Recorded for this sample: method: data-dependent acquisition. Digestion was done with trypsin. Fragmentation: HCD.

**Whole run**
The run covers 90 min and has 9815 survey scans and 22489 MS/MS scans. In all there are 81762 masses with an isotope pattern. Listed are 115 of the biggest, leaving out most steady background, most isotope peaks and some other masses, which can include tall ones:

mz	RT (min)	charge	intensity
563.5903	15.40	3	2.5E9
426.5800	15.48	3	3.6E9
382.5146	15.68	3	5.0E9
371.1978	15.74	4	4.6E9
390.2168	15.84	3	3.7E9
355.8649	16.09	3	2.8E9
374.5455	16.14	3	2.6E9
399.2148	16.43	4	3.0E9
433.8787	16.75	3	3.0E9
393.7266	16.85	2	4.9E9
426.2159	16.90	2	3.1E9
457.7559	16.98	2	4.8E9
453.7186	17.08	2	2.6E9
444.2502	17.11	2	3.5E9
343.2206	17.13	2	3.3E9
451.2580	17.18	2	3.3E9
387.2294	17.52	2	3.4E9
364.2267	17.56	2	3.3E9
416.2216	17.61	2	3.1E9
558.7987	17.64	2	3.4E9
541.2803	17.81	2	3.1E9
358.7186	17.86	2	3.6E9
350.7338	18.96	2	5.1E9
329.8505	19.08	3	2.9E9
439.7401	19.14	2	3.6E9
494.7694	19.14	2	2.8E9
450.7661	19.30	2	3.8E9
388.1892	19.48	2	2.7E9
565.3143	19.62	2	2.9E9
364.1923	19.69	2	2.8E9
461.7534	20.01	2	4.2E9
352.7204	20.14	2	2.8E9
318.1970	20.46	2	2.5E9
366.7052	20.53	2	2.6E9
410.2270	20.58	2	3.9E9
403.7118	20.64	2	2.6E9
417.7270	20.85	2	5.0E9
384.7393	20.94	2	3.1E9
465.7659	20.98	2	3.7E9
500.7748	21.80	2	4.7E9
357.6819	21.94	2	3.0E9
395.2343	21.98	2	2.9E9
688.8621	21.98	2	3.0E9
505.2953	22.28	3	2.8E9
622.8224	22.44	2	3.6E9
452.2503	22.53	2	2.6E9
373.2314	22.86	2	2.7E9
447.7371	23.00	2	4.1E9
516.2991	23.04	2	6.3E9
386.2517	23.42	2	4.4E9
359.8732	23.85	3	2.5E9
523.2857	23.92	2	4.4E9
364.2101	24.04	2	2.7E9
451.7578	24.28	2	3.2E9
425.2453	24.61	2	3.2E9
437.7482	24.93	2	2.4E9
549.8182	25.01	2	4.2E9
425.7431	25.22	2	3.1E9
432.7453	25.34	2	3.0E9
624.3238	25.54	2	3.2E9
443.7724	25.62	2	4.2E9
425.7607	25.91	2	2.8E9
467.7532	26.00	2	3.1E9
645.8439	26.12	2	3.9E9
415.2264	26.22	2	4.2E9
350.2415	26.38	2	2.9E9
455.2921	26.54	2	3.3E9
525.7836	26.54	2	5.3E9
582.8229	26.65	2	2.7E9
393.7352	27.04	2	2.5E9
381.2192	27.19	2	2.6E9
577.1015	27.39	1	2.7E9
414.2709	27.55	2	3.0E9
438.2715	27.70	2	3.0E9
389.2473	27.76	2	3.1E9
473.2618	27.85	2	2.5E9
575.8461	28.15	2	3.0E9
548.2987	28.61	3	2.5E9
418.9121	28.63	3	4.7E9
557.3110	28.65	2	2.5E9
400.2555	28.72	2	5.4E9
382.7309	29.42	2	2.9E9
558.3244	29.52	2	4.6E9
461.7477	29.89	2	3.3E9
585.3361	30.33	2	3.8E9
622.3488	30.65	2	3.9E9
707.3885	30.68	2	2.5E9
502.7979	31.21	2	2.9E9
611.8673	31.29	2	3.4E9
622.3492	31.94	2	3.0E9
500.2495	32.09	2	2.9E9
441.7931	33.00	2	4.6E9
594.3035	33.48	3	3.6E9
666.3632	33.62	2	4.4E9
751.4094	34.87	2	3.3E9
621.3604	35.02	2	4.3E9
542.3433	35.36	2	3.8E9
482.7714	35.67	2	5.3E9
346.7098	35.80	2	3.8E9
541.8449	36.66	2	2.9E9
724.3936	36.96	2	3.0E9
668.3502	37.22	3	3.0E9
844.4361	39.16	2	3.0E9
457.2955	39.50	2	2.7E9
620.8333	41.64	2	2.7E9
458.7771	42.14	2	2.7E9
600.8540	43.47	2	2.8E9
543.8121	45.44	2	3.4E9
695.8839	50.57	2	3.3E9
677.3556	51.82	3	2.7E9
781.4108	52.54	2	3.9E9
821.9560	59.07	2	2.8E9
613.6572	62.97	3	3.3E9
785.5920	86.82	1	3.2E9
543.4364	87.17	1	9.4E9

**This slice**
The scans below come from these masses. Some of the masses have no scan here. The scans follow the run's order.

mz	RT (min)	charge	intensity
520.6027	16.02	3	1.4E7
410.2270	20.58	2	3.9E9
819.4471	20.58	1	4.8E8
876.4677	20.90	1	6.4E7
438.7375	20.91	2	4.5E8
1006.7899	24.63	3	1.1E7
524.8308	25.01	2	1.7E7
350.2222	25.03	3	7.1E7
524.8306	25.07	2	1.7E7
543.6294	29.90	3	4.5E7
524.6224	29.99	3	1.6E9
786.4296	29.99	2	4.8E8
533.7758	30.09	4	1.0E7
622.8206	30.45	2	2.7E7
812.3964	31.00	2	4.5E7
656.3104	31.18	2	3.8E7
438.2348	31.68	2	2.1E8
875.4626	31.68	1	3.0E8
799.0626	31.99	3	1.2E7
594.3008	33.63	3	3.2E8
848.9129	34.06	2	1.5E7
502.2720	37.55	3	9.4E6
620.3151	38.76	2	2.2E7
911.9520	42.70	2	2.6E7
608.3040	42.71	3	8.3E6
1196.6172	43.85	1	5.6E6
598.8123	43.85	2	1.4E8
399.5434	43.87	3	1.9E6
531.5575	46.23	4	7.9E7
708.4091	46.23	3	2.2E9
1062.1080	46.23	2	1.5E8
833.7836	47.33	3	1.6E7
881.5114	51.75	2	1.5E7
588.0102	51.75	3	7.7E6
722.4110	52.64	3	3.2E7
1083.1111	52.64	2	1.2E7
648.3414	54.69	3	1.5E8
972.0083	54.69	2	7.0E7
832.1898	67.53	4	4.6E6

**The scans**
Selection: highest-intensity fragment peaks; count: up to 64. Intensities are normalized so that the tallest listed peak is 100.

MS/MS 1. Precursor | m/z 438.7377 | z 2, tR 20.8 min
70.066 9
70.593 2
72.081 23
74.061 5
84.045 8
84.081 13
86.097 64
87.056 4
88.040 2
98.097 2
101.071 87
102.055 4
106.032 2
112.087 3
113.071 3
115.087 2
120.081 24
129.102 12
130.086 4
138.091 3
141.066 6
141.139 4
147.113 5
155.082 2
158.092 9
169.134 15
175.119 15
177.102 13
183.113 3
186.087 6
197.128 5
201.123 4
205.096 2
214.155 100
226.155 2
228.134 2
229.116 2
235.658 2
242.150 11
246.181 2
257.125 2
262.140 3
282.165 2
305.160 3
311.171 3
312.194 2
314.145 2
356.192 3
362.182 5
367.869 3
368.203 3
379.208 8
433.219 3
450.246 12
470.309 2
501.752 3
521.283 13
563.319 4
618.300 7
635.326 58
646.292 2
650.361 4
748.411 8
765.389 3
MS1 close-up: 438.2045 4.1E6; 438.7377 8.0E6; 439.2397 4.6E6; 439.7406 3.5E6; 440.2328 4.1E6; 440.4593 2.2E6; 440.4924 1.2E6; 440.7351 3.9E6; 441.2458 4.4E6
Peak labels: 175.119 y1 +R; 379.208 y3 +GF; 450.246 y4 +A; 521.283 y5 +A; 635.326 y6 +N; 748.411 y7 +L; 242.150 b2 +[Carbamidomethyl]-AL; 356.192 b3 +N; 158.092 y1-NH3; 305.160 y2-NH3; 362.182 y3-NH3; 433.219 y4-NH3; 618.300 y6-NH3; 101.071 a1; 214.155 a2; 177.102 internal GF-CO; 186.087 internal NA; 205.096 internal GF; 228.134 internal LN; 257.125 internal NAA; 314.145 internal NAAG; 86.097 immonium L/I; 87.056 immonium N; 112.087 immonium R-NH3; 120.081 immonium F
Candidates, best first:
* [Carbamidomethyl]-ALNAAGFR (90%)

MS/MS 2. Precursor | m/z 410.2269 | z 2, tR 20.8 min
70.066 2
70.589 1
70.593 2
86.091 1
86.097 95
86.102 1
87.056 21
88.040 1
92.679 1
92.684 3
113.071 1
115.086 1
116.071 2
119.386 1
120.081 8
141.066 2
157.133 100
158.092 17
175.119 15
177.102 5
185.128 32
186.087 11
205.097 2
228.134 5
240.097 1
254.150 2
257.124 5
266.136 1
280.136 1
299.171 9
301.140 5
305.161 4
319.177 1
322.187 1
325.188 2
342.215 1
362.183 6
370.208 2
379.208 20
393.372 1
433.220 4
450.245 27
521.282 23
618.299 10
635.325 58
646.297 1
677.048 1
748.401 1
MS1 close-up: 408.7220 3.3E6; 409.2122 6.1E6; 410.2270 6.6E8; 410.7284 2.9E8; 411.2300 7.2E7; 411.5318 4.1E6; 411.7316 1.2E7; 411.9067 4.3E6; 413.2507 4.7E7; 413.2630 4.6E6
Against scan 1, the neutral mass is about 57.02 Da lighter. Recurring here: scan 1's y1, y3, y4, y5 and y6. Moved by the same mass: scan 1's b2 to 185.128, b3 to 299.171.
Peak labels: 175.119 y1 +R; 322.187 y2 +F; 379.208 y3 +G; 450.245 y4 +A; 521.282 y5 +A; 635.325 y6 +N; 185.128 b2 +AL; 299.171 b3 +N; 370.208 b4 +A; 158.092 y1-NH3; 305.161 y2-NH3; 362.183 y3-NH3; 433.220 y4-NH3; 618.299 y6-NH3; 157.133 a2; 342.215 a4; 177.102 internal GF-CO; 186.087 internal NA; 205.097 internal GF; 228.134 internal LN; 257.124 internal NAA; 86.097 immonium L/I; 87.056 immonium N; 120.081 immonium F
Candidates, best first:
* ALNAAGFR (99%)

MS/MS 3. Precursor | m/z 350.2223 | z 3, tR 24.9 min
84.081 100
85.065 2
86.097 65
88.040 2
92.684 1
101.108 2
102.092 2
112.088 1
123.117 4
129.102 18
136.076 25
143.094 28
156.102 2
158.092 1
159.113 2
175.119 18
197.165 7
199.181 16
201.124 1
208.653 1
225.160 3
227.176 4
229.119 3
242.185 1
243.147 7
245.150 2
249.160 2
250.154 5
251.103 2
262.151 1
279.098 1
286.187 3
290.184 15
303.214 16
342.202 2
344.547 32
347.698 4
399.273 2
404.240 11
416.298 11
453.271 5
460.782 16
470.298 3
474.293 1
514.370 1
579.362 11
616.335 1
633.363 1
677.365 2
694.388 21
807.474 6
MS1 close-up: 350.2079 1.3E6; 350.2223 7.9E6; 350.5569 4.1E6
Peak labels: 175.119 y1 +R; 303.214 y2 +K; 416.298 y3 +L; 208.653 y3++; 579.362 y4 +Y; 290.184 y4++; 694.388 y5 +D; 347.698 y5++; 807.474 y6 +L; 404.240 y6++; 460.782 y7++ +L; 242.185 b2 +KL; 470.298 b4 +LD; 633.363 b5 +Y; 158.092 y1-NH3; 286.187 y2-NH3; 399.273 y3-NH3; 677.365 y5-NH3; 225.160 b2-NH3; 453.271 b4-NH3; 616.335 b5-NH3; 101.108 a1; 344.547 precursor-NH3+++; 199.181 internal LL-CO; 201.124 internal LD-CO; 227.176 internal LL; 229.119 internal LD; 251.103 internal DY-CO; 279.098 internal DY; 342.202 internal LLD; 84.081 immonium K-NH3; 86.097 immonium L/I; 88.040 immonium D; 112.088 immonium R-NH3; 136.076 immonium Y
Candidates, best first:
* KLLDYLKR (99%)

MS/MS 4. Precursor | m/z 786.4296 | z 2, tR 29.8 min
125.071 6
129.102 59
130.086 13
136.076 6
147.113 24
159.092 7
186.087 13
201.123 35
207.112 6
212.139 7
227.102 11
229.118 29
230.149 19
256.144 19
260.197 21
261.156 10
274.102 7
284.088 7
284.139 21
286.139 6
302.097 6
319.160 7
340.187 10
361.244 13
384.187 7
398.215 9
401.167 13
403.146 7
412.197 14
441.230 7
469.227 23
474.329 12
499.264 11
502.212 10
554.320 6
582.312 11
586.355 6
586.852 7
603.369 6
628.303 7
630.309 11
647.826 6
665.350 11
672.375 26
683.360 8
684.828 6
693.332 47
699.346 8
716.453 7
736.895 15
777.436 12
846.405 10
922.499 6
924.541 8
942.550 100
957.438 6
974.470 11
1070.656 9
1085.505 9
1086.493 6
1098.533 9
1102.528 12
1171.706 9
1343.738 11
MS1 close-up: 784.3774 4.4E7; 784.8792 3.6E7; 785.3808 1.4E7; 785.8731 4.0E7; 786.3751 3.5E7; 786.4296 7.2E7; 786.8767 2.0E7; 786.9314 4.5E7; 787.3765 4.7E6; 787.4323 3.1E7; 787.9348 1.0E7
Peak labels: 147.113 y1 +K; 260.197 y2 +L; 361.244 y3 +T; 474.329 y4 +L; 603.369 y5 +E; 716.453 y6 +L; 942.550 y8 +PE; 586.355 y10++ +TK; 1343.738 y12 +GD; 672.375 y12++; 736.895 y13++ +E; 229.118 b2 +VE; 286.139 b3 +G; 401.167 b4 +D; 502.212 b5 +T; 630.309 b6 +K; 1098.533 b10; 129.102 y1-H2O; 130.086 y1-NH3; 924.541 y8-H2O; 647.826 b12-H2O++; 201.123 a2; 212.139 internal TK-H2O; 227.102 internal PE; 230.149 internal TK; 274.102 internal GDT; 284.088 internal EGD-H2O; 302.097 internal EGD; 340.187 internal PEL; 403.146 internal EGDT; 469.227 internal PELE; 582.312 internal PELEL; 683.360 internal PELELT; 586.852 y10++ isotope
Candidates, best first:
* VEGDTKPELELTLK (99%)
Another precursor seems to contribute: ANPWQQFAETHNK (2+, m/z 785.87): 186.087 b2; 261.156 y2; 398.215 y3; 499.264 y4; 628.303 y5; 699.346 y6; 846.405 y7; 974.470 y8; 1102.528 y9

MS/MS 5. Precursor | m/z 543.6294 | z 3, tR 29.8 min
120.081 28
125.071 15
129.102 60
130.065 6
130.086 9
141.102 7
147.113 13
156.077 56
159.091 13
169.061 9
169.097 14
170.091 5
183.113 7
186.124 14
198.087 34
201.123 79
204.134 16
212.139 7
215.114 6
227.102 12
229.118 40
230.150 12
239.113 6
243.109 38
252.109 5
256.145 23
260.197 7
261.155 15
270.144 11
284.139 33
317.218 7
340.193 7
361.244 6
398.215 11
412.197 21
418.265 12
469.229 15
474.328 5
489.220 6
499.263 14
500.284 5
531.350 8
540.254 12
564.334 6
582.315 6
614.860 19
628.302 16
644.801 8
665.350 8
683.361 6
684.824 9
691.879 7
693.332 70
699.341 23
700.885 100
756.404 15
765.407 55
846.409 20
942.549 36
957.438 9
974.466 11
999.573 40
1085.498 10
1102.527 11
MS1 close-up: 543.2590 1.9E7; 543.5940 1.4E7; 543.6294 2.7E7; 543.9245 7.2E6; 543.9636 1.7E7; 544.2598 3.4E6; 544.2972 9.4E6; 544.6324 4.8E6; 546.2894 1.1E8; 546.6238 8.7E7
Peak labels: 147.113 y1 +K; 260.197 y2 +L; 361.244 y3 +T; 474.328 y4 +L; 999.573 y8; 500.284 y8++; 564.334 y9++ +K; 614.860 y10++ +T; 700.885 y12++ +GD; 765.407 y13++ +E; 229.118 b2 +VE; 129.102 y1-H2O; 130.086 y1-NH3; 691.879 y12-H2O++; 756.404 y13-H2O++; 201.123 a2
Candidates, best first:
* VEGDTKPE[Carbamidomethyl]LELTLK (30%)
* VEGDTK[Carbamidomethyl]PELELTLK (20%)
* VEGDTKPELE[Carbamidomethyl]LTLK (20%)
* none of these (30%)

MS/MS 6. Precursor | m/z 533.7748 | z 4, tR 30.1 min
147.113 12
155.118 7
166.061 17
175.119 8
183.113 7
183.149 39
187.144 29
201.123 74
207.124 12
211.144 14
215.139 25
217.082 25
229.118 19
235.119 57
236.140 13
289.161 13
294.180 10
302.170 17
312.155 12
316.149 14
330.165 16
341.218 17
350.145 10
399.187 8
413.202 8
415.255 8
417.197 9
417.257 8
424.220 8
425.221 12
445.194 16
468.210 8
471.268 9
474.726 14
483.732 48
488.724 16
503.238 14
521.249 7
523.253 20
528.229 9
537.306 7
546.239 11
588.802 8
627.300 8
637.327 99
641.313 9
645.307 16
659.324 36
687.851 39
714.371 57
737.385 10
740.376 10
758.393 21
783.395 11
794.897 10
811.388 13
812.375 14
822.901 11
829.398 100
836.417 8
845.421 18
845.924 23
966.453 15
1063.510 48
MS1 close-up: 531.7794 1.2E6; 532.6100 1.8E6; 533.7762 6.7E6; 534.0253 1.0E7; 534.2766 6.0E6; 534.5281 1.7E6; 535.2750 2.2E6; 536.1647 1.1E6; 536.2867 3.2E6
Peak labels: 147.113 y1 +K; 737.385 y12++; 201.123 b2 +IS; 330.165 b3 +E; 659.324 b6 +LSE; 836.417 y14-H2O++; 183.113 b2-H2O; 312.155 b3-H2O; 641.313 b6-H2O; 302.170 a3
Candidates, best first:
* ISELSEWQIDTLRDEVAK (40%)
* none of these (60%)

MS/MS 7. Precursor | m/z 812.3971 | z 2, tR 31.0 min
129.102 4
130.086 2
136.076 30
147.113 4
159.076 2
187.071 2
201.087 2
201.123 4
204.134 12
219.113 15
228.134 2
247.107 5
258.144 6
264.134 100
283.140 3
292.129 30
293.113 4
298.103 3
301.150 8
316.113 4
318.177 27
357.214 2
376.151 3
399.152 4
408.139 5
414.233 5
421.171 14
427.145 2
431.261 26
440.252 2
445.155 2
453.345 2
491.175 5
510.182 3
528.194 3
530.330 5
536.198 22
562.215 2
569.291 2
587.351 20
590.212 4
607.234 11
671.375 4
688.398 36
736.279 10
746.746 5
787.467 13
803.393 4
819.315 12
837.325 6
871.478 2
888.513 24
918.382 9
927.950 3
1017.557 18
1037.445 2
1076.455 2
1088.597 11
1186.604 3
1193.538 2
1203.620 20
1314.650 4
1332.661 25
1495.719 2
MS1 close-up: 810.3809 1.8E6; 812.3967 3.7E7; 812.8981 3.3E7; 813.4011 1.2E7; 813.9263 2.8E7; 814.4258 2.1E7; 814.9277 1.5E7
Peak labels: 147.113 y1 +K; 204.134 y2 +G; 318.177 y3 +N; 431.261 y4 +I; 530.330 y5 +V; 587.351 y6 +G; 688.398 y7 +T; 787.467 y8 +V; 888.513 y9 +T; 1017.557 y10 +E; 1088.597 y11 +A; 1203.620 y12 +D; 1332.661 y13 +E; 1495.719 y14 +Y; 292.129 b2 +[Carbamidomethyl]-AY; 421.171 b3 +E; 536.198 b4 +D; 607.234 b5 +A; 736.279 b6 +E; 837.325 b7 +T; 1037.445 b9 +VT; 1193.538 b11 +GV; 129.102 y1-H2O; 130.086 y1-NH3; 301.150 y3-NH3; 414.233 y4-NH3; 671.375 y7-NH3; 1186.604 y12-NH3; 1314.650 y13-H2O; 819.315 b7-H2O; 918.382 b8-H2O; 1076.455 b10-H2O; 264.134 a2; 803.393 precursor-H2O++; 159.076 internal TG; 187.071 internal DA; 201.087 internal AE; 201.123 internal TV; 228.134 internal IN; 258.144 internal VTG; 293.113 internal YE; 298.103 internal EDA-H2O; 316.113 internal EDA; 357.214 internal VTGV; 408.139 internal YED; 445.155 internal EDAE; 136.076 immonium Y
Candidates, best first:
* [Carbamidomethyl]-AYEDAETVTGVINGK (80%)
* none of these (20%)

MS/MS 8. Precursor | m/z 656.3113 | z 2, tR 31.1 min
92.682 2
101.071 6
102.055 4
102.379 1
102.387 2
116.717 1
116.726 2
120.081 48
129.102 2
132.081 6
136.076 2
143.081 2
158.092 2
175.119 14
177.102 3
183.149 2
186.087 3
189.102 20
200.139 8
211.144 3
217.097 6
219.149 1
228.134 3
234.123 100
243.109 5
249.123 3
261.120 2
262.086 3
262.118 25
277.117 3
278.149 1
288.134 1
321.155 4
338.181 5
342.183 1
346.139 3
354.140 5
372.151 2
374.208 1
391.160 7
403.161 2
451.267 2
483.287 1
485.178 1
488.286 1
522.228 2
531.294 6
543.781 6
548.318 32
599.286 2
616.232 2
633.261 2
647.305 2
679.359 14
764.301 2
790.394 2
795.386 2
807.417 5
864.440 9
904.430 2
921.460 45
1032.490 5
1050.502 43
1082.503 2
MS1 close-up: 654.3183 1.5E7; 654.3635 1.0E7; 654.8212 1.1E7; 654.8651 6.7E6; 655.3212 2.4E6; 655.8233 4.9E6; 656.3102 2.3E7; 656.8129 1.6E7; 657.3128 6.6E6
Peak labels: 175.119 y1 +R; 338.181 y2 +Y; 451.267 y3 +L; 548.318 y4 +P; 679.359 y5 +M; 807.417 y6 +Q; 864.440 y7 +G; 921.460 y8 +G; 1050.502 y9 +E; 599.286 y10++ +F; 262.118 b2 +[Carbamidomethyl]-GF; 391.160 b3 +E; 633.261 b6 +GGQ; 764.301 b7 +M; 158.092 y1-NH3; 321.155 y2-NH3; 531.294 y4-NH3; 790.394 y6-NH3; 904.430 y8-NH3; 1032.490 y9-H2O; 616.232 b6-NH3; 234.123 a2; 647.305 precursor-H2O++; 183.149 internal PL-CO; 186.087 internal GQ; 211.144 internal PL; 243.109 internal GGQ; 249.123 internal FE-CO; 277.117 internal FE; 342.183 internal MPL; 372.151 internal EGGQ; 374.208 internal PLY; 101.071 immonium Q; 102.055 immonium E; 120.081 immonium F; 136.076 immonium Y
Candidates, best first:
* [Carbamidomethyl]-GFEGGQMPLYR (75%)
* none of these (25%)

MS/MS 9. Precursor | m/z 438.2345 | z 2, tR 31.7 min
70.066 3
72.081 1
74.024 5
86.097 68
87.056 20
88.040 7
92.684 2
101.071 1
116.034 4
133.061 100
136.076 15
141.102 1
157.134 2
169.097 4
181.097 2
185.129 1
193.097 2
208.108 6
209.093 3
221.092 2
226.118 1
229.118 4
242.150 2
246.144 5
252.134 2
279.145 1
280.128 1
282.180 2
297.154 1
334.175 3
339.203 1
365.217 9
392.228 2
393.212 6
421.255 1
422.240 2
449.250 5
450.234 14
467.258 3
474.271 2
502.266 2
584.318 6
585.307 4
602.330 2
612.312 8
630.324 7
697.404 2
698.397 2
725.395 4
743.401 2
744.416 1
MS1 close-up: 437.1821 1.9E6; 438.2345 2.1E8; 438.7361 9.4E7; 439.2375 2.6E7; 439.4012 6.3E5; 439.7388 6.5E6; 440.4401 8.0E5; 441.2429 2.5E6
Peak labels: 133.061 y1 +N; 246.144 y2 +L; 226.118 b2 +QP; 297.154 b3 +A; 467.258 b5 +LG; 630.324 b6 +Y; 743.401 b7 +L; 116.034 y1-NH3; 229.118 y2-NH3; 208.108 b2-H2O; 209.093 b2-NH3; 279.145 b3-H2O; 280.128 b3-NH3; 392.228 b4-H2O; 393.212 b4-NH3; 449.250 b5-H2O; 450.234 b5-NH3; 612.312 b6-H2O; 725.395 b7-H2O; 101.071 a1; 602.330 a6; 141.102 internal PA-CO; 157.134 internal AL-CO; 169.097 internal PA; 185.129 internal AL; 193.097 internal GY-CO; 221.092 internal GY; 242.150 internal ALG; 282.180 internal PAL; 334.175 internal LGY; 339.203 internal PALG; 502.266 internal PALGY; 70.066 immonium P; 86.097 immonium L/I; 87.056 immonium N; 136.076 immonium Y
Candidates, best first:
* QPALGYLN (99%)

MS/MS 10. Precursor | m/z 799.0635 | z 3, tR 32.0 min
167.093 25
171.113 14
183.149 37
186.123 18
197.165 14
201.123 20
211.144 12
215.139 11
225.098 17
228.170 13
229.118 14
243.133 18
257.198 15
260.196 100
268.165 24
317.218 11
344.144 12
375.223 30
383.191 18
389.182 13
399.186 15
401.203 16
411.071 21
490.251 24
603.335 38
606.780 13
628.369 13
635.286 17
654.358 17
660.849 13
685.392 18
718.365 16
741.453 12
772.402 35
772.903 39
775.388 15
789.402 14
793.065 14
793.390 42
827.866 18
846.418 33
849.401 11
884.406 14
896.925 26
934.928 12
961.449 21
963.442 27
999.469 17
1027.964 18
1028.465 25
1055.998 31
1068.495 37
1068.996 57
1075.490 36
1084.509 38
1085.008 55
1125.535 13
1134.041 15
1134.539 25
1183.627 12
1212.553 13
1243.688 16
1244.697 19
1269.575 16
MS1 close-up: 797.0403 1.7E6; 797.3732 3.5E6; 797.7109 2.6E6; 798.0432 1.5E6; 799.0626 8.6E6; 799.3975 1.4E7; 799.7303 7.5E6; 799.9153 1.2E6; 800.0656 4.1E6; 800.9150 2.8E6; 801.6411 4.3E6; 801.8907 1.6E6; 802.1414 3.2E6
Peak labels: 260.196 y2 +LK; 375.223 y3 +D; 490.251 y4 +D; 603.335 y5 +I; 718.365 y6 +D; 789.402 y7 +A; 846.418 y8 +G; 961.449 y9 +D; 1075.490 y10 +N; 1212.553 y11 +H; 606.780 y11++; 827.866 y15++; 884.406 y16++ +I; 963.442 y18++ +SA; 1027.964 y19++ +E; 1084.509 y20++ +L; 1134.041 y21++ +V; 228.170 b2 +KV; 628.369 b6; 741.453 b7 +I; 1183.627 b11; 660.849 b12++ +H; 775.388 b14++ +ND; 896.925 b17++ +GAD; 1068.495 b20++ +IDD; 1125.535 y21-NH3++; 211.144 b2-NH3; 793.065 precursor-H2O+++; 793.390 precursor-NH3+++; 201.123 internal DI-CO; 215.139 internal LE-CO; 229.118 internal DI; 243.133 internal LE; 344.144 internal DID; 401.203 internal LESA; 1028.465 y19++ isotope; 1068.996 b20++ isotope; 1085.008 y20++ isotope; 1134.539 y21++ isotope
Candidates, best first:
* KVLESAIANAE[Carbamidomethyl]HNDGADIDDLK (60%)
* KVLESAIANAEH[Carbamidomethyl]NDGADIDDLK (10%)
* none of these (30%)

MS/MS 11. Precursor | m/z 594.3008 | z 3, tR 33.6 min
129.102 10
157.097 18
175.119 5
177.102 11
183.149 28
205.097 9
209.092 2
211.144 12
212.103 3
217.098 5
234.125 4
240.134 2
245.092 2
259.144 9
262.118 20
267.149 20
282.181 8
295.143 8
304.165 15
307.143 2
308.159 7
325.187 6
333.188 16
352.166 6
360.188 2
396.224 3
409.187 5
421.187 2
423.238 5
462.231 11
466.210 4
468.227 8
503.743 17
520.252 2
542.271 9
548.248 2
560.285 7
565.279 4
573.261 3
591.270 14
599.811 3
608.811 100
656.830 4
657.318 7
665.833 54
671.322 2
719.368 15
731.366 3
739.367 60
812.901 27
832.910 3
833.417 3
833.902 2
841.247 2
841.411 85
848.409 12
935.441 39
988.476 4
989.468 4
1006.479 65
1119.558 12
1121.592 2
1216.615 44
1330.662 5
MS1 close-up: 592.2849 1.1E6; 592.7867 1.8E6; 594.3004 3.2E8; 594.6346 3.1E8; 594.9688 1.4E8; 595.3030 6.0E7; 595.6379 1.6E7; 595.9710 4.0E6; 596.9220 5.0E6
Peak labels: 175.119 y1 +R; 333.188 y3 +GT; 462.231 y4 +E; 591.270 y5 +E; 719.368 y6 +K; 360.188 y6++; 848.409 y7 +E; 935.441 y8 +S; 468.227 y8++; 1006.479 y9 +A; 503.743 y9++; 1119.558 y10 +I; 560.285 y10++; 1216.615 y11 +P; 608.811 y11++; 1330.662 y12 +N; 665.833 y12++; 739.367 y13++ +F; 812.901 y14++ +F; 542.271 y14+++; 841.411 y15++ +G; 157.097 b2 +VG; 304.165 b3 +F; 565.279 b5 +FN; 573.261 y5-H2O; 988.476 y9-H2O; 599.811 y11-H2O++; 656.830 y12-H2O++; 657.318 y12-NH3++; 548.248 b5-NH3; 129.102 a2; 177.102 internal GF-CO; 183.149 internal PI-CO; 205.097 internal GF; 211.144 internal PI; 212.103 internal NP; 234.125 internal FN-CO; 262.118 internal FN; 267.149 internal FF-CO; 282.181 internal PIA; 295.143 internal FF; 325.187 internal NPI; 352.166 internal GFF; 396.224 internal NPIA; 409.187 internal FFN; 466.210 internal GFFN
Candidates, best first:
* VGFFNPIASEKEEGTR (99%)

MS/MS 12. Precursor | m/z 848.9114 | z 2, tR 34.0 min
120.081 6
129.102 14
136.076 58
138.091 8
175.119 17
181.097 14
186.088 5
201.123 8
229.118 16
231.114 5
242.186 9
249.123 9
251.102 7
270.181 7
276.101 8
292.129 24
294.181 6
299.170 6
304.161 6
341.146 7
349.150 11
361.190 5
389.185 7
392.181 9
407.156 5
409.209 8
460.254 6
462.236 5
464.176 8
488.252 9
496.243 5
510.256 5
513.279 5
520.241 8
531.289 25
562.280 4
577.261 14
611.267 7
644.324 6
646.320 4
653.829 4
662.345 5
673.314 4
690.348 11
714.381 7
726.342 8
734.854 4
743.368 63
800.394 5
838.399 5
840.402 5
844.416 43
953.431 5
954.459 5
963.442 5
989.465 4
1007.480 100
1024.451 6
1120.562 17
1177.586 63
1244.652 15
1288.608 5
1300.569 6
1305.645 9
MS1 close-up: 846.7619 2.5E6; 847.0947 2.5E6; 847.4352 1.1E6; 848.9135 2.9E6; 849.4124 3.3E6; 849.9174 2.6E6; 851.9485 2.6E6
Peak labels: 175.119 y1 +R; 304.161 y2 +E; 531.289 y4 +QV; 646.320 y5 +D; 743.368 y6 +P; 844.416 y7 +T; 1007.480 y8 +Y; 1120.562 y9 +I; 1177.586 y10 +G; 1305.645 y11 +Q; 734.854 y12++ +Y; 229.118 b2 +LD; 392.181 b3 +Y; 520.241 b4 +Q; 577.261 b5 +G; 690.348 b6 +I; 954.459 b8 +YT; 513.279 y4-H2O; 726.342 y6-NH3; 989.465 y8-H2O; 1288.608 y11-NH3; 644.324 y11-H2O++; 673.314 b6-NH3; 201.123 a2; 840.402 precursor-NH3++; 186.088 internal QG; 292.129 internal YQ; 299.170 internal QGI; 341.146 internal PDQ; 349.150 internal YQG; 407.156 internal DYQ; 462.236 internal YQGI; 464.176 internal DYQG; 136.076 immonium Y
Candidates, best first:
* LDYQGIYTPDQVER (99%)

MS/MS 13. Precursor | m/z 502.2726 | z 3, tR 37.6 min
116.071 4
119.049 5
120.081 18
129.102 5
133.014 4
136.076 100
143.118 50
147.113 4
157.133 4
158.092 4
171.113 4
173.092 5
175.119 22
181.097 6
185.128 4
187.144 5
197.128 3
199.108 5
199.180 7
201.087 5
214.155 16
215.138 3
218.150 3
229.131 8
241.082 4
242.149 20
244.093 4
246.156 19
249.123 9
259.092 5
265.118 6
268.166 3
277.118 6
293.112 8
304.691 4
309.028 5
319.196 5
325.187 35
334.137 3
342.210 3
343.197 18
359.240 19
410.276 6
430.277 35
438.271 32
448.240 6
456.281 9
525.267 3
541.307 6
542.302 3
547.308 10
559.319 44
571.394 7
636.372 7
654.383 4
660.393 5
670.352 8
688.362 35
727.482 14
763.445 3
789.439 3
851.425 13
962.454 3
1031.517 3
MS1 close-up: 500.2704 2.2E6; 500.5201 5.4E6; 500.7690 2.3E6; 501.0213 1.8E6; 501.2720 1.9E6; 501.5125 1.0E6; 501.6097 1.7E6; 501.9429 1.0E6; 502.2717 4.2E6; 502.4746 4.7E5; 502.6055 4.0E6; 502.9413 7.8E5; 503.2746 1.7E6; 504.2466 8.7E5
Peak labels: 175.119 y1 +R; 246.156 y2 +A; 359.240 y3 +I; 430.277 y4 +A; 559.319 y5 +E; 688.362 y6 +E; 851.425 y7 +Y; 525.267 y9++ +PT; 171.113 b1 +[Carbamidomethyl]-L; 242.149 b2 +A; 343.197 b3 +T; 456.281 b4 +L; 654.383 b6 +PT; 158.092 y1-NH3; 229.131 y2-NH3; 342.210 y3-NH3; 541.307 y5-H2O; 670.352 y6-H2O; 1031.517 y9-H2O; 325.187 b3-H2O; 438.271 b4-H2O; 636.372 b6-H2O; 143.118 a1; 214.155 a2; 157.133 internal AI-CO; 173.092 internal AT; 181.097 internal PT-H2O; 185.128 internal AI; 187.144 internal TL-CO; 197.128 internal TL-H2O; 199.108 internal PT; 201.087 internal EA; 215.138 internal TL; 241.082 internal EE-H2O; 259.092 internal EE; 265.118 internal TY; 293.112 internal YE; 136.076 immonium Y
Candidates, best first:
* [Carbamidomethyl]-LATLPTYEEAIAR (90%)

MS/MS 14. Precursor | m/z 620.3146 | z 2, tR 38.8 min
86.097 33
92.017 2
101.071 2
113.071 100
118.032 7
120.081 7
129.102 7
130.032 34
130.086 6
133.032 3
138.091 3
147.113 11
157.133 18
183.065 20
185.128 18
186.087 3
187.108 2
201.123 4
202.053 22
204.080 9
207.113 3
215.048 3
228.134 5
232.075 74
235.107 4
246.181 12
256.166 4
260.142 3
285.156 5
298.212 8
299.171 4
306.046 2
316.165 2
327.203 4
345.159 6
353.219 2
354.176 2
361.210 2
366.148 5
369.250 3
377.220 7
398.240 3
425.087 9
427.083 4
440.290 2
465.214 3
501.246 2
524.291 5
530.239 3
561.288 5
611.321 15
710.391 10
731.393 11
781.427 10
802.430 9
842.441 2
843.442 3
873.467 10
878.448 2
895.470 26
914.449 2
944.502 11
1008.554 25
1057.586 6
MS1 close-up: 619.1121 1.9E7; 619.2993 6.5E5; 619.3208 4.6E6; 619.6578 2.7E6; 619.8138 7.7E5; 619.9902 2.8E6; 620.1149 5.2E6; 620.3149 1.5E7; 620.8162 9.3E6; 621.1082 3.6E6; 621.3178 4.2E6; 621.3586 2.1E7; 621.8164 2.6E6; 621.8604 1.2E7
Peak labels: 147.113 y1 +K; 246.181 y2 +V; 377.220 y3 +M; 524.291 y4 +F; 611.321 y5 +S; 710.391 y6 +V; 781.427 y7 +A; 895.470 y8 +N; 1008.554 y9 +I; 232.075 b2 +[Carbamyl]-GM; 345.159 b3 +I; 530.239 b5 +NA; 129.102 y1-H2O; 130.086 y1-NH3; 878.448 y8-NH3; 204.080 a2; 186.087 internal NA; 187.108 internal VS; 207.113 internal SF-CO; 228.134 internal IN; 235.107 internal SF; 285.156 internal NAV; 299.171 internal INA; 366.148 internal SFM; 398.240 internal INAV; 465.214 internal VSFM; 86.097 immonium L/I; 120.081 immonium F
Candidates, best first:
* [Carbamyl]-GMINAVSFMVK (80%)
* none of these (20%)

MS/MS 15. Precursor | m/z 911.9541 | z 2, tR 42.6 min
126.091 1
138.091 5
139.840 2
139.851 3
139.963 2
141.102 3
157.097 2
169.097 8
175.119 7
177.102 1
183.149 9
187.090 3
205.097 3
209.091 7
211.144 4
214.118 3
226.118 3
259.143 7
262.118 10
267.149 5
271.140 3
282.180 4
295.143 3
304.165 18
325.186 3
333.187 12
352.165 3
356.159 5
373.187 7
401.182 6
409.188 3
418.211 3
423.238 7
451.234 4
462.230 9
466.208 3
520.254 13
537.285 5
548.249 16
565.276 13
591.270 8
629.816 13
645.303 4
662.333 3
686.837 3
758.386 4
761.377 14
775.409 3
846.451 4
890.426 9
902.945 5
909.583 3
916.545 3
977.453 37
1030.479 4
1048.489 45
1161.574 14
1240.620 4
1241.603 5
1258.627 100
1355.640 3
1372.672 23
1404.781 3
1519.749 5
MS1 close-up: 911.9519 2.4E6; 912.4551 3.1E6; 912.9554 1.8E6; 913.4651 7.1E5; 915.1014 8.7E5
Compared with scan 11, the neutral mass is about 42.01 Da heavier. Shared peaks include that scan's b2, b3, b5, y1, y3, y4 and y5. Shifted by that mass: that scan's y6 to 761.377, y7 to 890.426, y8 to 977.453, y9 to 1048.489, y10 to 1161.574.
Peak labels: 175.119 y1 +R; 333.187 y3 +GT; 462.230 y4 +E; 591.270 y5 +E; 761.377 y6 +K[Acetyl]; 890.426 y7 +E; 977.453 y8 +S; 1048.489 y9 +A; 1161.574 y10 +I; 1258.627 y11 +P; 629.816 y11++; 1372.672 y12 +N; 686.837 y12++; 1519.749 y13 +F; 157.097 b2 +VG; 304.165 b3 +F; 451.234 b4 +F; 565.276 b5 +N; 662.333 b6 +P; 775.409 b7 +I; 846.451 b8 +A; 259.143 y2-NH3; 1030.479 y9-H2O; 1240.620 y11-H2O; 1241.603 y11-NH3; 1355.640 y12-NH3; 548.249 b5-NH3; 645.303 b6-NH3; 758.386 b7-NH3; 423.238 a4; 537.285 a5; 902.945 precursor-H2O++; 177.102 internal GF-CO; 183.149 internal PI-CO; 205.097 internal GF; 211.144 internal PI; 262.118 internal FN; 267.149 internal FF-CO; 282.180 internal PIA; 295.143 internal FF; 325.186 internal NPI; 352.165 internal GFF; 409.188 internal FFN; 466.208 internal GFFN; 126.091 immonium K(ac)-NH3
Candidates, best first:
* VGFFNPIASEK[Acetyl]EEGTR (90%)

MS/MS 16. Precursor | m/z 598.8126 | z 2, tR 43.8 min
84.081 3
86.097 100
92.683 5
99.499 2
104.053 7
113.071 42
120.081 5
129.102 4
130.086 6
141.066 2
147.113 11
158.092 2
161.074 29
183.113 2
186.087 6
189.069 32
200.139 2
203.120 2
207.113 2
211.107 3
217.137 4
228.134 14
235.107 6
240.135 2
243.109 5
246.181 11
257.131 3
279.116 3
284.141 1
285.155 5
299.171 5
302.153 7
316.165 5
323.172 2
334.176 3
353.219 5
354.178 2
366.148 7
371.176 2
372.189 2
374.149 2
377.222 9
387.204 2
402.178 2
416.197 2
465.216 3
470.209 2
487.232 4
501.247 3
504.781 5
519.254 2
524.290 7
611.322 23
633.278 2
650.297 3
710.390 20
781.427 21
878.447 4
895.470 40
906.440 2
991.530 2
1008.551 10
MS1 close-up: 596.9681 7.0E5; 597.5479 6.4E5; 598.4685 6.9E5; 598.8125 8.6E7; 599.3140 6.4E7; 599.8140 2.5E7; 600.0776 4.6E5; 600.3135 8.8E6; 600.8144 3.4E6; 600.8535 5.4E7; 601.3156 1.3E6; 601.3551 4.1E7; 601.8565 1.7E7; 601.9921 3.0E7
Peak labels: 147.113 y1 +K; 246.181 y2 +V; 377.222 y3 +M; 524.290 y4 +F; 611.322 y5 +S; 710.390 y6 +V; 781.427 y7 +A; 895.470 y8 +N; 1008.551 y9 +I; 504.781 y9++; 189.069 b2 +GM; 302.153 b3 +I; 416.197 b4 +N; 487.232 b5 +A; 129.102 y1-H2O; 130.086 y1-NH3; 878.447 y8-NH3; 991.530 y9-NH3; 284.141 b3-H2O; 470.209 b5-NH3; 161.074 a2; 158.092 internal NA-CO; 186.087 internal NA; 200.139 internal IN-CO; 207.113 internal SF-CO; 228.134 internal IN; 235.107 internal SF; 279.116 internal FM; 285.155 internal NAV; 299.171 internal INA; 316.165 internal VSF-H2O; 334.176 internal VSF; 366.148 internal SFM; 372.189 internal NAVS; 465.216 internal VSFM; 84.081 immonium K-NH3; 86.097 immonium L/I; 104.053 immonium M; 120.081 immonium F
Candidates, best first:
* GMINAVSFMVK (99%)

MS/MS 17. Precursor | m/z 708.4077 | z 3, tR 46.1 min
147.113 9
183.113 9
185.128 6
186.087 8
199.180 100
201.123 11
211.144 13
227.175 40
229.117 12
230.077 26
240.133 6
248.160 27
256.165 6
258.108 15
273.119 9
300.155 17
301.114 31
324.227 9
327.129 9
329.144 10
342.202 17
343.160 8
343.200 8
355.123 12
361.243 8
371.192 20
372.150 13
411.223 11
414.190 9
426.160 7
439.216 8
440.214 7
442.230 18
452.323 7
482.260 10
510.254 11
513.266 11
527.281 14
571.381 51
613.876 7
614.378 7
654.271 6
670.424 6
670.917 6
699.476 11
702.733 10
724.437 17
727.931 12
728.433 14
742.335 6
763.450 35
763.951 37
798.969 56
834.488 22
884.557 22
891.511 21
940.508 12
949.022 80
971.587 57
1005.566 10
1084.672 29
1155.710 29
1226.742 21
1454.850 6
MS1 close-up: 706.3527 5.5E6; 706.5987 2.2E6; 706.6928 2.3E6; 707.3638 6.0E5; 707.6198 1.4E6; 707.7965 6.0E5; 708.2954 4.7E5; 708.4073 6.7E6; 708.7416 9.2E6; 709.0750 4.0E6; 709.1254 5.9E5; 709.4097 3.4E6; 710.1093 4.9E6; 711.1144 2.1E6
Peak labels: 147.113 y1 +K; 248.160 y2 +T; 361.243 y3 +I; 571.381 y5 +PL; 699.476 y6 +K; 884.557 y8 +GQ; 971.587 y9 +S; 1084.672 y10 +I; 1155.710 y11 +A; 1226.742 y12 +A; 613.876 y12++; 670.424 y13++ +L; 1454.850 y14 +D; 727.931 y14++; 763.450 y15++ +A; 798.969 y16++ +A; 834.488 y17++ +A; 891.511 y18++ +N; 949.022 y19++ +D; 1005.566 y20++ +L; 227.175 b2 +LL; 342.202 b3 +D; 527.281 b5 +NA; 940.508 y19-NH3++; 439.216 b4-NH3; 510.254 b5-NH3; 199.180 a2; 702.733 precursor-NH3+++; 183.113 internal IS-H2O; 185.128 internal LA; 186.087 internal NA; 201.123 internal IS; 211.144 internal PL; 229.117 internal LD; 230.077 internal DN; 256.165 internal LAA; 258.108 internal AAD; 273.119 internal SGQ; 300.155 internal ADL; 301.114 internal DNA; 324.227 internal PLI; 329.144 internal AAAD; 343.160 internal LDN; 343.200 internal AAIS; 371.192 internal AADL; 372.150 internal DNAA; 452.323 internal KPLI; 614.378 y12++ isotope; 728.433 y14++ isotope; 763.951 y15++ isotope
Candidates, best first:
* LLDNAAADLAAISGQKPLITK (99%)

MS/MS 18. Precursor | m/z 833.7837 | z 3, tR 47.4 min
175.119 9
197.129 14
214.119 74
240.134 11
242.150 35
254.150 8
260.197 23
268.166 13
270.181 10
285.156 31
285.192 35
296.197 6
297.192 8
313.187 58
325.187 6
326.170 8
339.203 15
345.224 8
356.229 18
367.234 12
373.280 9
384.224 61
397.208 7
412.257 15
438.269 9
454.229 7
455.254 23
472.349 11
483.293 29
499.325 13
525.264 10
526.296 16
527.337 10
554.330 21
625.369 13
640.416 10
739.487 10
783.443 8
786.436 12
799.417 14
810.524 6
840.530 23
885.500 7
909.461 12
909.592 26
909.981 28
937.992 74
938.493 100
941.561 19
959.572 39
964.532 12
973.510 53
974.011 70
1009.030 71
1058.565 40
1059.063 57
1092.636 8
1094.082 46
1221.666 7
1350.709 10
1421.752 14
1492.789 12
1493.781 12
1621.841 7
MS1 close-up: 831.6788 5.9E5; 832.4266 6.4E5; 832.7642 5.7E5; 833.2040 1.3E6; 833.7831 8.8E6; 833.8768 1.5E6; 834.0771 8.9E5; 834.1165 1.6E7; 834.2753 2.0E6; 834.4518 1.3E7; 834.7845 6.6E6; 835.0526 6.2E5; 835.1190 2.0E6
Peak labels: 260.197 y2 +LK; 373.280 y3 +I; 472.349 y4 +V; 964.532 y8; 1092.636 y9 +K; 1221.666 y10 +E; 1350.709 y11 +E; 1421.752 y12 +A; 1492.789 y13 +A; 1621.841 y14 +E; 937.992 y17++ +GPV; 973.510 y18++ +A; 1009.030 y19++ +A; 1058.565 y20++ +V; 1094.082 y21++ +A; 214.119 b3 +AAA; 313.187 b4 +V; 384.224 b5 +A; 483.293 b6 +V; 554.330 b7 +A; 625.369 b8 +A; 285.192 a4; 356.229 a5; 197.129 internal PV; 242.150 internal AAV; 254.150 internal GPV; 270.181 internal VAV; 325.187 internal AGPV; 326.170 internal PVE; 397.208 internal PVEA; 938.493 y17++ isotope; 974.011 y18++ isotope; 1059.063 y20++ isotope; 1493.781 y13 isotope
Candidates, best first:
* AAAVAVAAGPVEAAEEKTEFDVILK (99%)

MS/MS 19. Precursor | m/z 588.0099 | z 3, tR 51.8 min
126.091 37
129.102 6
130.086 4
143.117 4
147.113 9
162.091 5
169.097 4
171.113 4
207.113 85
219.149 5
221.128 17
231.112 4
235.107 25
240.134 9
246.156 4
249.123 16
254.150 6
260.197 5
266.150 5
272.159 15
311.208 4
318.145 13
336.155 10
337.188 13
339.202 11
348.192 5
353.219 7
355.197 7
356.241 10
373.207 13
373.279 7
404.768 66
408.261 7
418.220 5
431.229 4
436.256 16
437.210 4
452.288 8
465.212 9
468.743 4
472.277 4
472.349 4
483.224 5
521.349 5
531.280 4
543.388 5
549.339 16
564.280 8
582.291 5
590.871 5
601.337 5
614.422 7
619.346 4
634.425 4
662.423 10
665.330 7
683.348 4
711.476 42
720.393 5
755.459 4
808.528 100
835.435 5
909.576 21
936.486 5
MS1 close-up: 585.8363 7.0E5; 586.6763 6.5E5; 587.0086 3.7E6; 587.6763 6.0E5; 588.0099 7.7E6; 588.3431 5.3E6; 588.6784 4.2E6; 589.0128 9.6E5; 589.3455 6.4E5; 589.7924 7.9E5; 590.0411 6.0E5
Peak labels: 147.113 y1 +K; 260.197 y2 +L; 373.279 y3 +L; 472.349 y4 +V; 543.388 y5 +A; 614.422 y6 +A; 711.476 y7 +P; 356.241 y7++; 808.528 y8 +P; 404.768 y8++; 909.576 y9 +T; 590.871 y11++ +TK[Acetyl]; 235.107 b2 +SF; 336.155 b3 +T; 483.224 b4 +F; 582.291 b5 +V; 129.102 y1-H2O; 130.086 y1-NH3; 755.459 y14-H2O++; 318.145 b3-H2O; 465.212 b4-H2O; 564.280 b5-H2O; 665.330 b6-H2O; 835.435 b7-H2O; 418.220 b7-H2O++; 936.486 b8-H2O; 468.743 b8-H2O++; 207.113 a2; 169.097 internal PA; 171.113 internal AV; 221.128 internal FT-CO; 231.112 internal FT-H2O; 240.134 internal PAA; 249.123 internal FT; 254.150 internal TK[Acetyl]-H2O; 266.150 internal PPA; 272.159 internal TK[Acetyl]; 337.188 internal PPAA; 339.202 internal PAAV; 348.192 internal TFV; 355.197 internal TK[Acetyl]T-H2O; 373.207 internal TK[Acetyl]T; 436.256 internal PPAAV; 452.288 internal PAAVL; 472.277 internal VTK[Acetyl]T; 549.339 internal PPAAVL; 126.091 immonium K(ac)-NH3; 143.117 immonium K(ac)
Candidates, best first:
* SFTFVTK[Acetyl]TPPAAVLLK (90%)

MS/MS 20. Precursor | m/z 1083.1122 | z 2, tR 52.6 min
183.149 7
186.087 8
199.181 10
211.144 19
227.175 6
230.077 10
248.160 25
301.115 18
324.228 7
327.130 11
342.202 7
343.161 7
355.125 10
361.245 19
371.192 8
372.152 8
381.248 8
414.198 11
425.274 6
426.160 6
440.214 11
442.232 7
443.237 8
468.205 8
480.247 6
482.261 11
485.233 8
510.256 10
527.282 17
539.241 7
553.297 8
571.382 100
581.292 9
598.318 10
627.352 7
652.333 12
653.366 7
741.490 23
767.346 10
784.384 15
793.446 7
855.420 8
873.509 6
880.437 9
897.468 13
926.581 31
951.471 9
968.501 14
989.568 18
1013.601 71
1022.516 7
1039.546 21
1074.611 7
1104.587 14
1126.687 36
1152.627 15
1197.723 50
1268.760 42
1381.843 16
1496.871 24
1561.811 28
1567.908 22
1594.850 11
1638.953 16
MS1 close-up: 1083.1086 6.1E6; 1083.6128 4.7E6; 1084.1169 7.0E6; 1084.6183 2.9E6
Against scan 17, this peptide measures about 42.01 Da heavier. The peaks in common include that scan's b2, b3, b5, y2, y3 and y5. Shifted by that mass: scan 17's y6 to 741.490, y9 to 1013.601, y10 to 1126.687, y11 to 1197.723, y12 to 1268.760.
Peak labels: 248.160 y2 +TK; 361.245 y3 +I; 571.382 y5 +PL; 741.490 y6 +K[Acetyl]; 1013.601 y9 +SGQ; 1126.687 y10 +I; 1197.723 y11 +A; 1268.760 y12 +A; 1381.843 y13 +L; 1496.871 y14 +D; 1567.908 y15 +A; 1638.953 y16 +A; 227.175 b2 +LL; 342.202 b3 +D; 527.282 b5 +NA; 598.318 b6 +A; 784.384 b8 +AD; 897.468 b9 +L; 968.501 b10 +A; 1039.546 b11 +A; 1152.627 b12 +I; 1594.850 b16; 510.256 b5-NH3; 581.292 b6-NH3; 652.333 b7-NH3; 880.437 b9-NH3; 951.471 b10-NH3; 1022.516 b11-NH3; 199.181 a2; 1074.611 precursor-NH3++; 183.149 internal PL-CO; 186.087 internal NA; 211.144 internal PL; 230.077 internal DN; 301.115 internal DNA; 324.228 internal PLI; 343.161 internal LDN; 371.192 internal AADL; 372.152 internal DNAA; 381.248 internal K[Acetyl]PL; 414.198 internal LDNA; 425.274 internal PLIT
Candidates, best first:
* LLDNAAADLAAISGQK[Acetyl]PLITK (90%)

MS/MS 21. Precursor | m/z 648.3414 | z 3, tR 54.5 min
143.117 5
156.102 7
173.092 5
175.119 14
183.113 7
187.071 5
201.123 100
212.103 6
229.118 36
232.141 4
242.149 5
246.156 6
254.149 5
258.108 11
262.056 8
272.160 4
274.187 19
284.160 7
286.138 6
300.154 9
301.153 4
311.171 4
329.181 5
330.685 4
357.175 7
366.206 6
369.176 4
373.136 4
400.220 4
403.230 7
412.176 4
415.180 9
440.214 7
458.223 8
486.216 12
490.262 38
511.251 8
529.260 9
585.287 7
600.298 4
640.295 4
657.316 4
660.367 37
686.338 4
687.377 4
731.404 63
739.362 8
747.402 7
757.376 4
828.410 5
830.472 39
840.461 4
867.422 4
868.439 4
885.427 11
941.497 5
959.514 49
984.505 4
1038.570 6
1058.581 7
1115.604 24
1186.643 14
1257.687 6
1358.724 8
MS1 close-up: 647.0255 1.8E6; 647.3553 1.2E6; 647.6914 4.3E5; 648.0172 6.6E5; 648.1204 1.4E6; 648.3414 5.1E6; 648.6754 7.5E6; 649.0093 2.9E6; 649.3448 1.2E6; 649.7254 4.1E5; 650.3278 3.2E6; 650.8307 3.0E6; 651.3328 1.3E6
Peak labels: 175.119 y1 +R; 274.187 y2 +V; 403.230 y3 +E; 490.262 y4 +S; 660.367 y5 +K[Acetyl]; 330.685 y5++; 731.404 y6 +A; 366.206 y6++; 830.472 y7 +V; 959.514 y8 +E; 1058.581 y9 +V; 1115.604 y10 +G; 1186.643 y11 +A; 1257.687 y12 +A; 1358.724 y13 +T; 229.118 b2 +DI; 300.154 b3 +A; 415.180 b4 +D; 486.216 b5 +A; 585.287 b6 +V; 686.338 b7 +T; 757.376 b8 +A; 828.410 b9 +A; 885.427 b10 +G; 984.505 b11 +V; 941.497 y8-H2O; 739.362 b8-H2O; 867.422 b10-H2O; 201.123 a2; 272.160 a3; 458.223 a5; 173.092 internal TA; 187.071 internal AD; 242.149 internal AK[Acetyl]; 258.108 internal ADA; 286.138 internal DAV; 311.171 internal AK[Acetyl]S-H2O; 329.181 internal AK[Acetyl]S; 357.175 internal ADAV; 143.117 immonium K(ac)
Candidates, best first:
* DIADAVTAAGVEVAK[Acetyl]SEVR (90%)

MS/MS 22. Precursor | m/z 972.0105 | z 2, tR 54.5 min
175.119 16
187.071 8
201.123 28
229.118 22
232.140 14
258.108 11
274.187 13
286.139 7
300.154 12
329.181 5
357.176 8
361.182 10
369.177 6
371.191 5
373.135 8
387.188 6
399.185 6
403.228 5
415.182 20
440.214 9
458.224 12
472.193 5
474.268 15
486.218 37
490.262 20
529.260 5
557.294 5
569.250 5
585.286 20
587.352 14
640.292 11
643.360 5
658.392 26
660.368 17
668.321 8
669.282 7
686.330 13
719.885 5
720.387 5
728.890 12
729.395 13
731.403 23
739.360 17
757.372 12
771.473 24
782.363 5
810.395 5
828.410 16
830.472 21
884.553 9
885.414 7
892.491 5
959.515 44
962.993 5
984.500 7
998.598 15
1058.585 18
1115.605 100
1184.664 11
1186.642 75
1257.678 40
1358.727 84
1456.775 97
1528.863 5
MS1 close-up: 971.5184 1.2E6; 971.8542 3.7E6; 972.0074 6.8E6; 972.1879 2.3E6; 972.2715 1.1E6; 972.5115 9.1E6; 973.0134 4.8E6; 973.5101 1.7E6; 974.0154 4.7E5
The same neutral mass as scan 21, at another charge and at about the same time. Recurring here: scan 21's y6, y7, y8, y9, y10, y11, y12 and y13.
Peak labels: 175.119 y1 +R; 274.187 y2 +V; 403.228 y3 +E; 490.262 y4 +S; 660.368 y5 +K[Acetyl]; 731.403 y6 +A; 830.472 y7 +V; 959.515 y8 +E; 1058.585 y9 +V; 1115.605 y10 +G; 1186.642 y11 +A; 1257.678 y12 +A; 1358.727 y13 +T; 729.395 y14++ +V; 229.118 b2 +DI; 300.154 b3 +A; 415.182 b4 +D; 486.218 b5 +A; 585.286 b6 +V; 686.330 b7 +T; 757.372 b8 +A; 828.410 b9 +A; 984.500 b11 +GV; 668.321 b7-H2O; 739.360 b8-H2O; 810.395 b9-H2O; 201.123 a2; 387.188 a4; 458.224 a5; 557.294 a6; 962.993 precursor-H2O++; 187.071 internal AD; 258.108 internal ADA; 286.139 internal DAV; 329.181 internal AK[Acetyl]S; 357.176 internal ADAV; 371.191 internal IADA
Candidates, best first:
* DIADAVTAAGVEVAK[Acetyl]SEVR (90%)

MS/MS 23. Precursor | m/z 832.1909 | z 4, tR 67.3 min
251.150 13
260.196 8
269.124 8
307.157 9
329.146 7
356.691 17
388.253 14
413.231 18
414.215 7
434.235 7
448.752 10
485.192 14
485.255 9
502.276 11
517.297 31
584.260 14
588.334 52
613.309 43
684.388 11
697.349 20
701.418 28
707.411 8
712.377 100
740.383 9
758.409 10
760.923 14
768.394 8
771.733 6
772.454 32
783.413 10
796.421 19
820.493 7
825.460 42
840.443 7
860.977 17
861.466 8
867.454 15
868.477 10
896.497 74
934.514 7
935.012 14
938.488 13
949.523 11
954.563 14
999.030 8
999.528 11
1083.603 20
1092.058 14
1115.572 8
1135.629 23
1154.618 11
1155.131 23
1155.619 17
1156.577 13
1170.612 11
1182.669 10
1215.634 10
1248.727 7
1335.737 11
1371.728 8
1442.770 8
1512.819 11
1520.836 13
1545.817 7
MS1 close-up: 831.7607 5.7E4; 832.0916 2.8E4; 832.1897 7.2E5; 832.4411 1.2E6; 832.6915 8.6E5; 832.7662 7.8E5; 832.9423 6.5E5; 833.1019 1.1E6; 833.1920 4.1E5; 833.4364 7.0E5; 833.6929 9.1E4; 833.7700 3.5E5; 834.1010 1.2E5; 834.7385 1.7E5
Peak labels: no assignments
Candidates, best first: none found

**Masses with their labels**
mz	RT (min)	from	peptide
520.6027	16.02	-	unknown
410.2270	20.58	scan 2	ALNAAGFR
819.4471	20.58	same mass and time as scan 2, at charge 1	ALNAAGFR
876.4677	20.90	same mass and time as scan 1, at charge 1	[Carbamidomethyl]-ALNAAGFR
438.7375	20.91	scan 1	[Carbamidomethyl]-ALNAAGFR
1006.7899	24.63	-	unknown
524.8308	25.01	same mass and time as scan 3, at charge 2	KLLDYLKR
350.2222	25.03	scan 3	KLLDYLKR
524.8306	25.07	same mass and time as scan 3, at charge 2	KLLDYLKR
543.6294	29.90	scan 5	VEGDTKPE[Carbamidomethyl]LELTLK (only a guess)
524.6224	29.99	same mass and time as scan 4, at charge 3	VEGDTKPELELTLK
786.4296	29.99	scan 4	VEGDTKPELELTLK
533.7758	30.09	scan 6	ISELSEWQIDTLRDEVAK (only a guess)
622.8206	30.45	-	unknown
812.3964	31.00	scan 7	[Carbamidomethyl]-AYEDAETVTGVINGK (uncertain)
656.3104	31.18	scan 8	[Carbamidomethyl]-GFEGGQMPLYR (uncertain)
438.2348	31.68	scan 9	QPALGYLN
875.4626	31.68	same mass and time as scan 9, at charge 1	QPALGYLN
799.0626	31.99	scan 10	KVLESAIANAE[Carbamidomethyl]HNDGADIDDLK (uncertain)
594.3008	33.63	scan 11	VGFFNPIASEKEEGTR
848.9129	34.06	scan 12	LDYQGIYTPDQVER
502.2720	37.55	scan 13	[Carbamidomethyl]-LATLPTYEEAIAR
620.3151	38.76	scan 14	[Carbamyl]-GMINAVSFMVK (uncertain)
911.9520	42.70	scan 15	VGFFNPIASEK[Acetyl]EEGTR
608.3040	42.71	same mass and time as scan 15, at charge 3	VGFFNPIASEK[Acetyl]EEGTR
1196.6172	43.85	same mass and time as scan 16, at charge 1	GMINAVSFMVK
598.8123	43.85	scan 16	GMINAVSFMVK
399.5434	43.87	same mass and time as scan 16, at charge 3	GMINAVSFMVK
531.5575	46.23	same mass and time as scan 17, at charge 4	LLDNAAADLAAISGQKPLITK
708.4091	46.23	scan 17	LLDNAAADLAAISGQKPLITK
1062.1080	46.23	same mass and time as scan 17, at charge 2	LLDNAAADLAAISGQKPLITK
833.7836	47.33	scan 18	AAAVAVAAGPVEAAEEKTEFDVILK
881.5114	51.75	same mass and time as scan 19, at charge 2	SFTFVTK[Acetyl]TPPAAVLLK
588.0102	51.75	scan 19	SFTFVTK[Acetyl]TPPAAVLLK
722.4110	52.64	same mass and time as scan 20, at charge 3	LLDNAAADLAAISGQK[Acetyl]PLITK
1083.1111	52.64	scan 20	LLDNAAADLAAISGQK[Acetyl]PLITK
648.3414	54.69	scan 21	DIADAVTAAGVEVAK[Acetyl]SEVR
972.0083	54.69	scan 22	DIADAVTAAGVEVAK[Acetyl]SEVR
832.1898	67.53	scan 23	unknown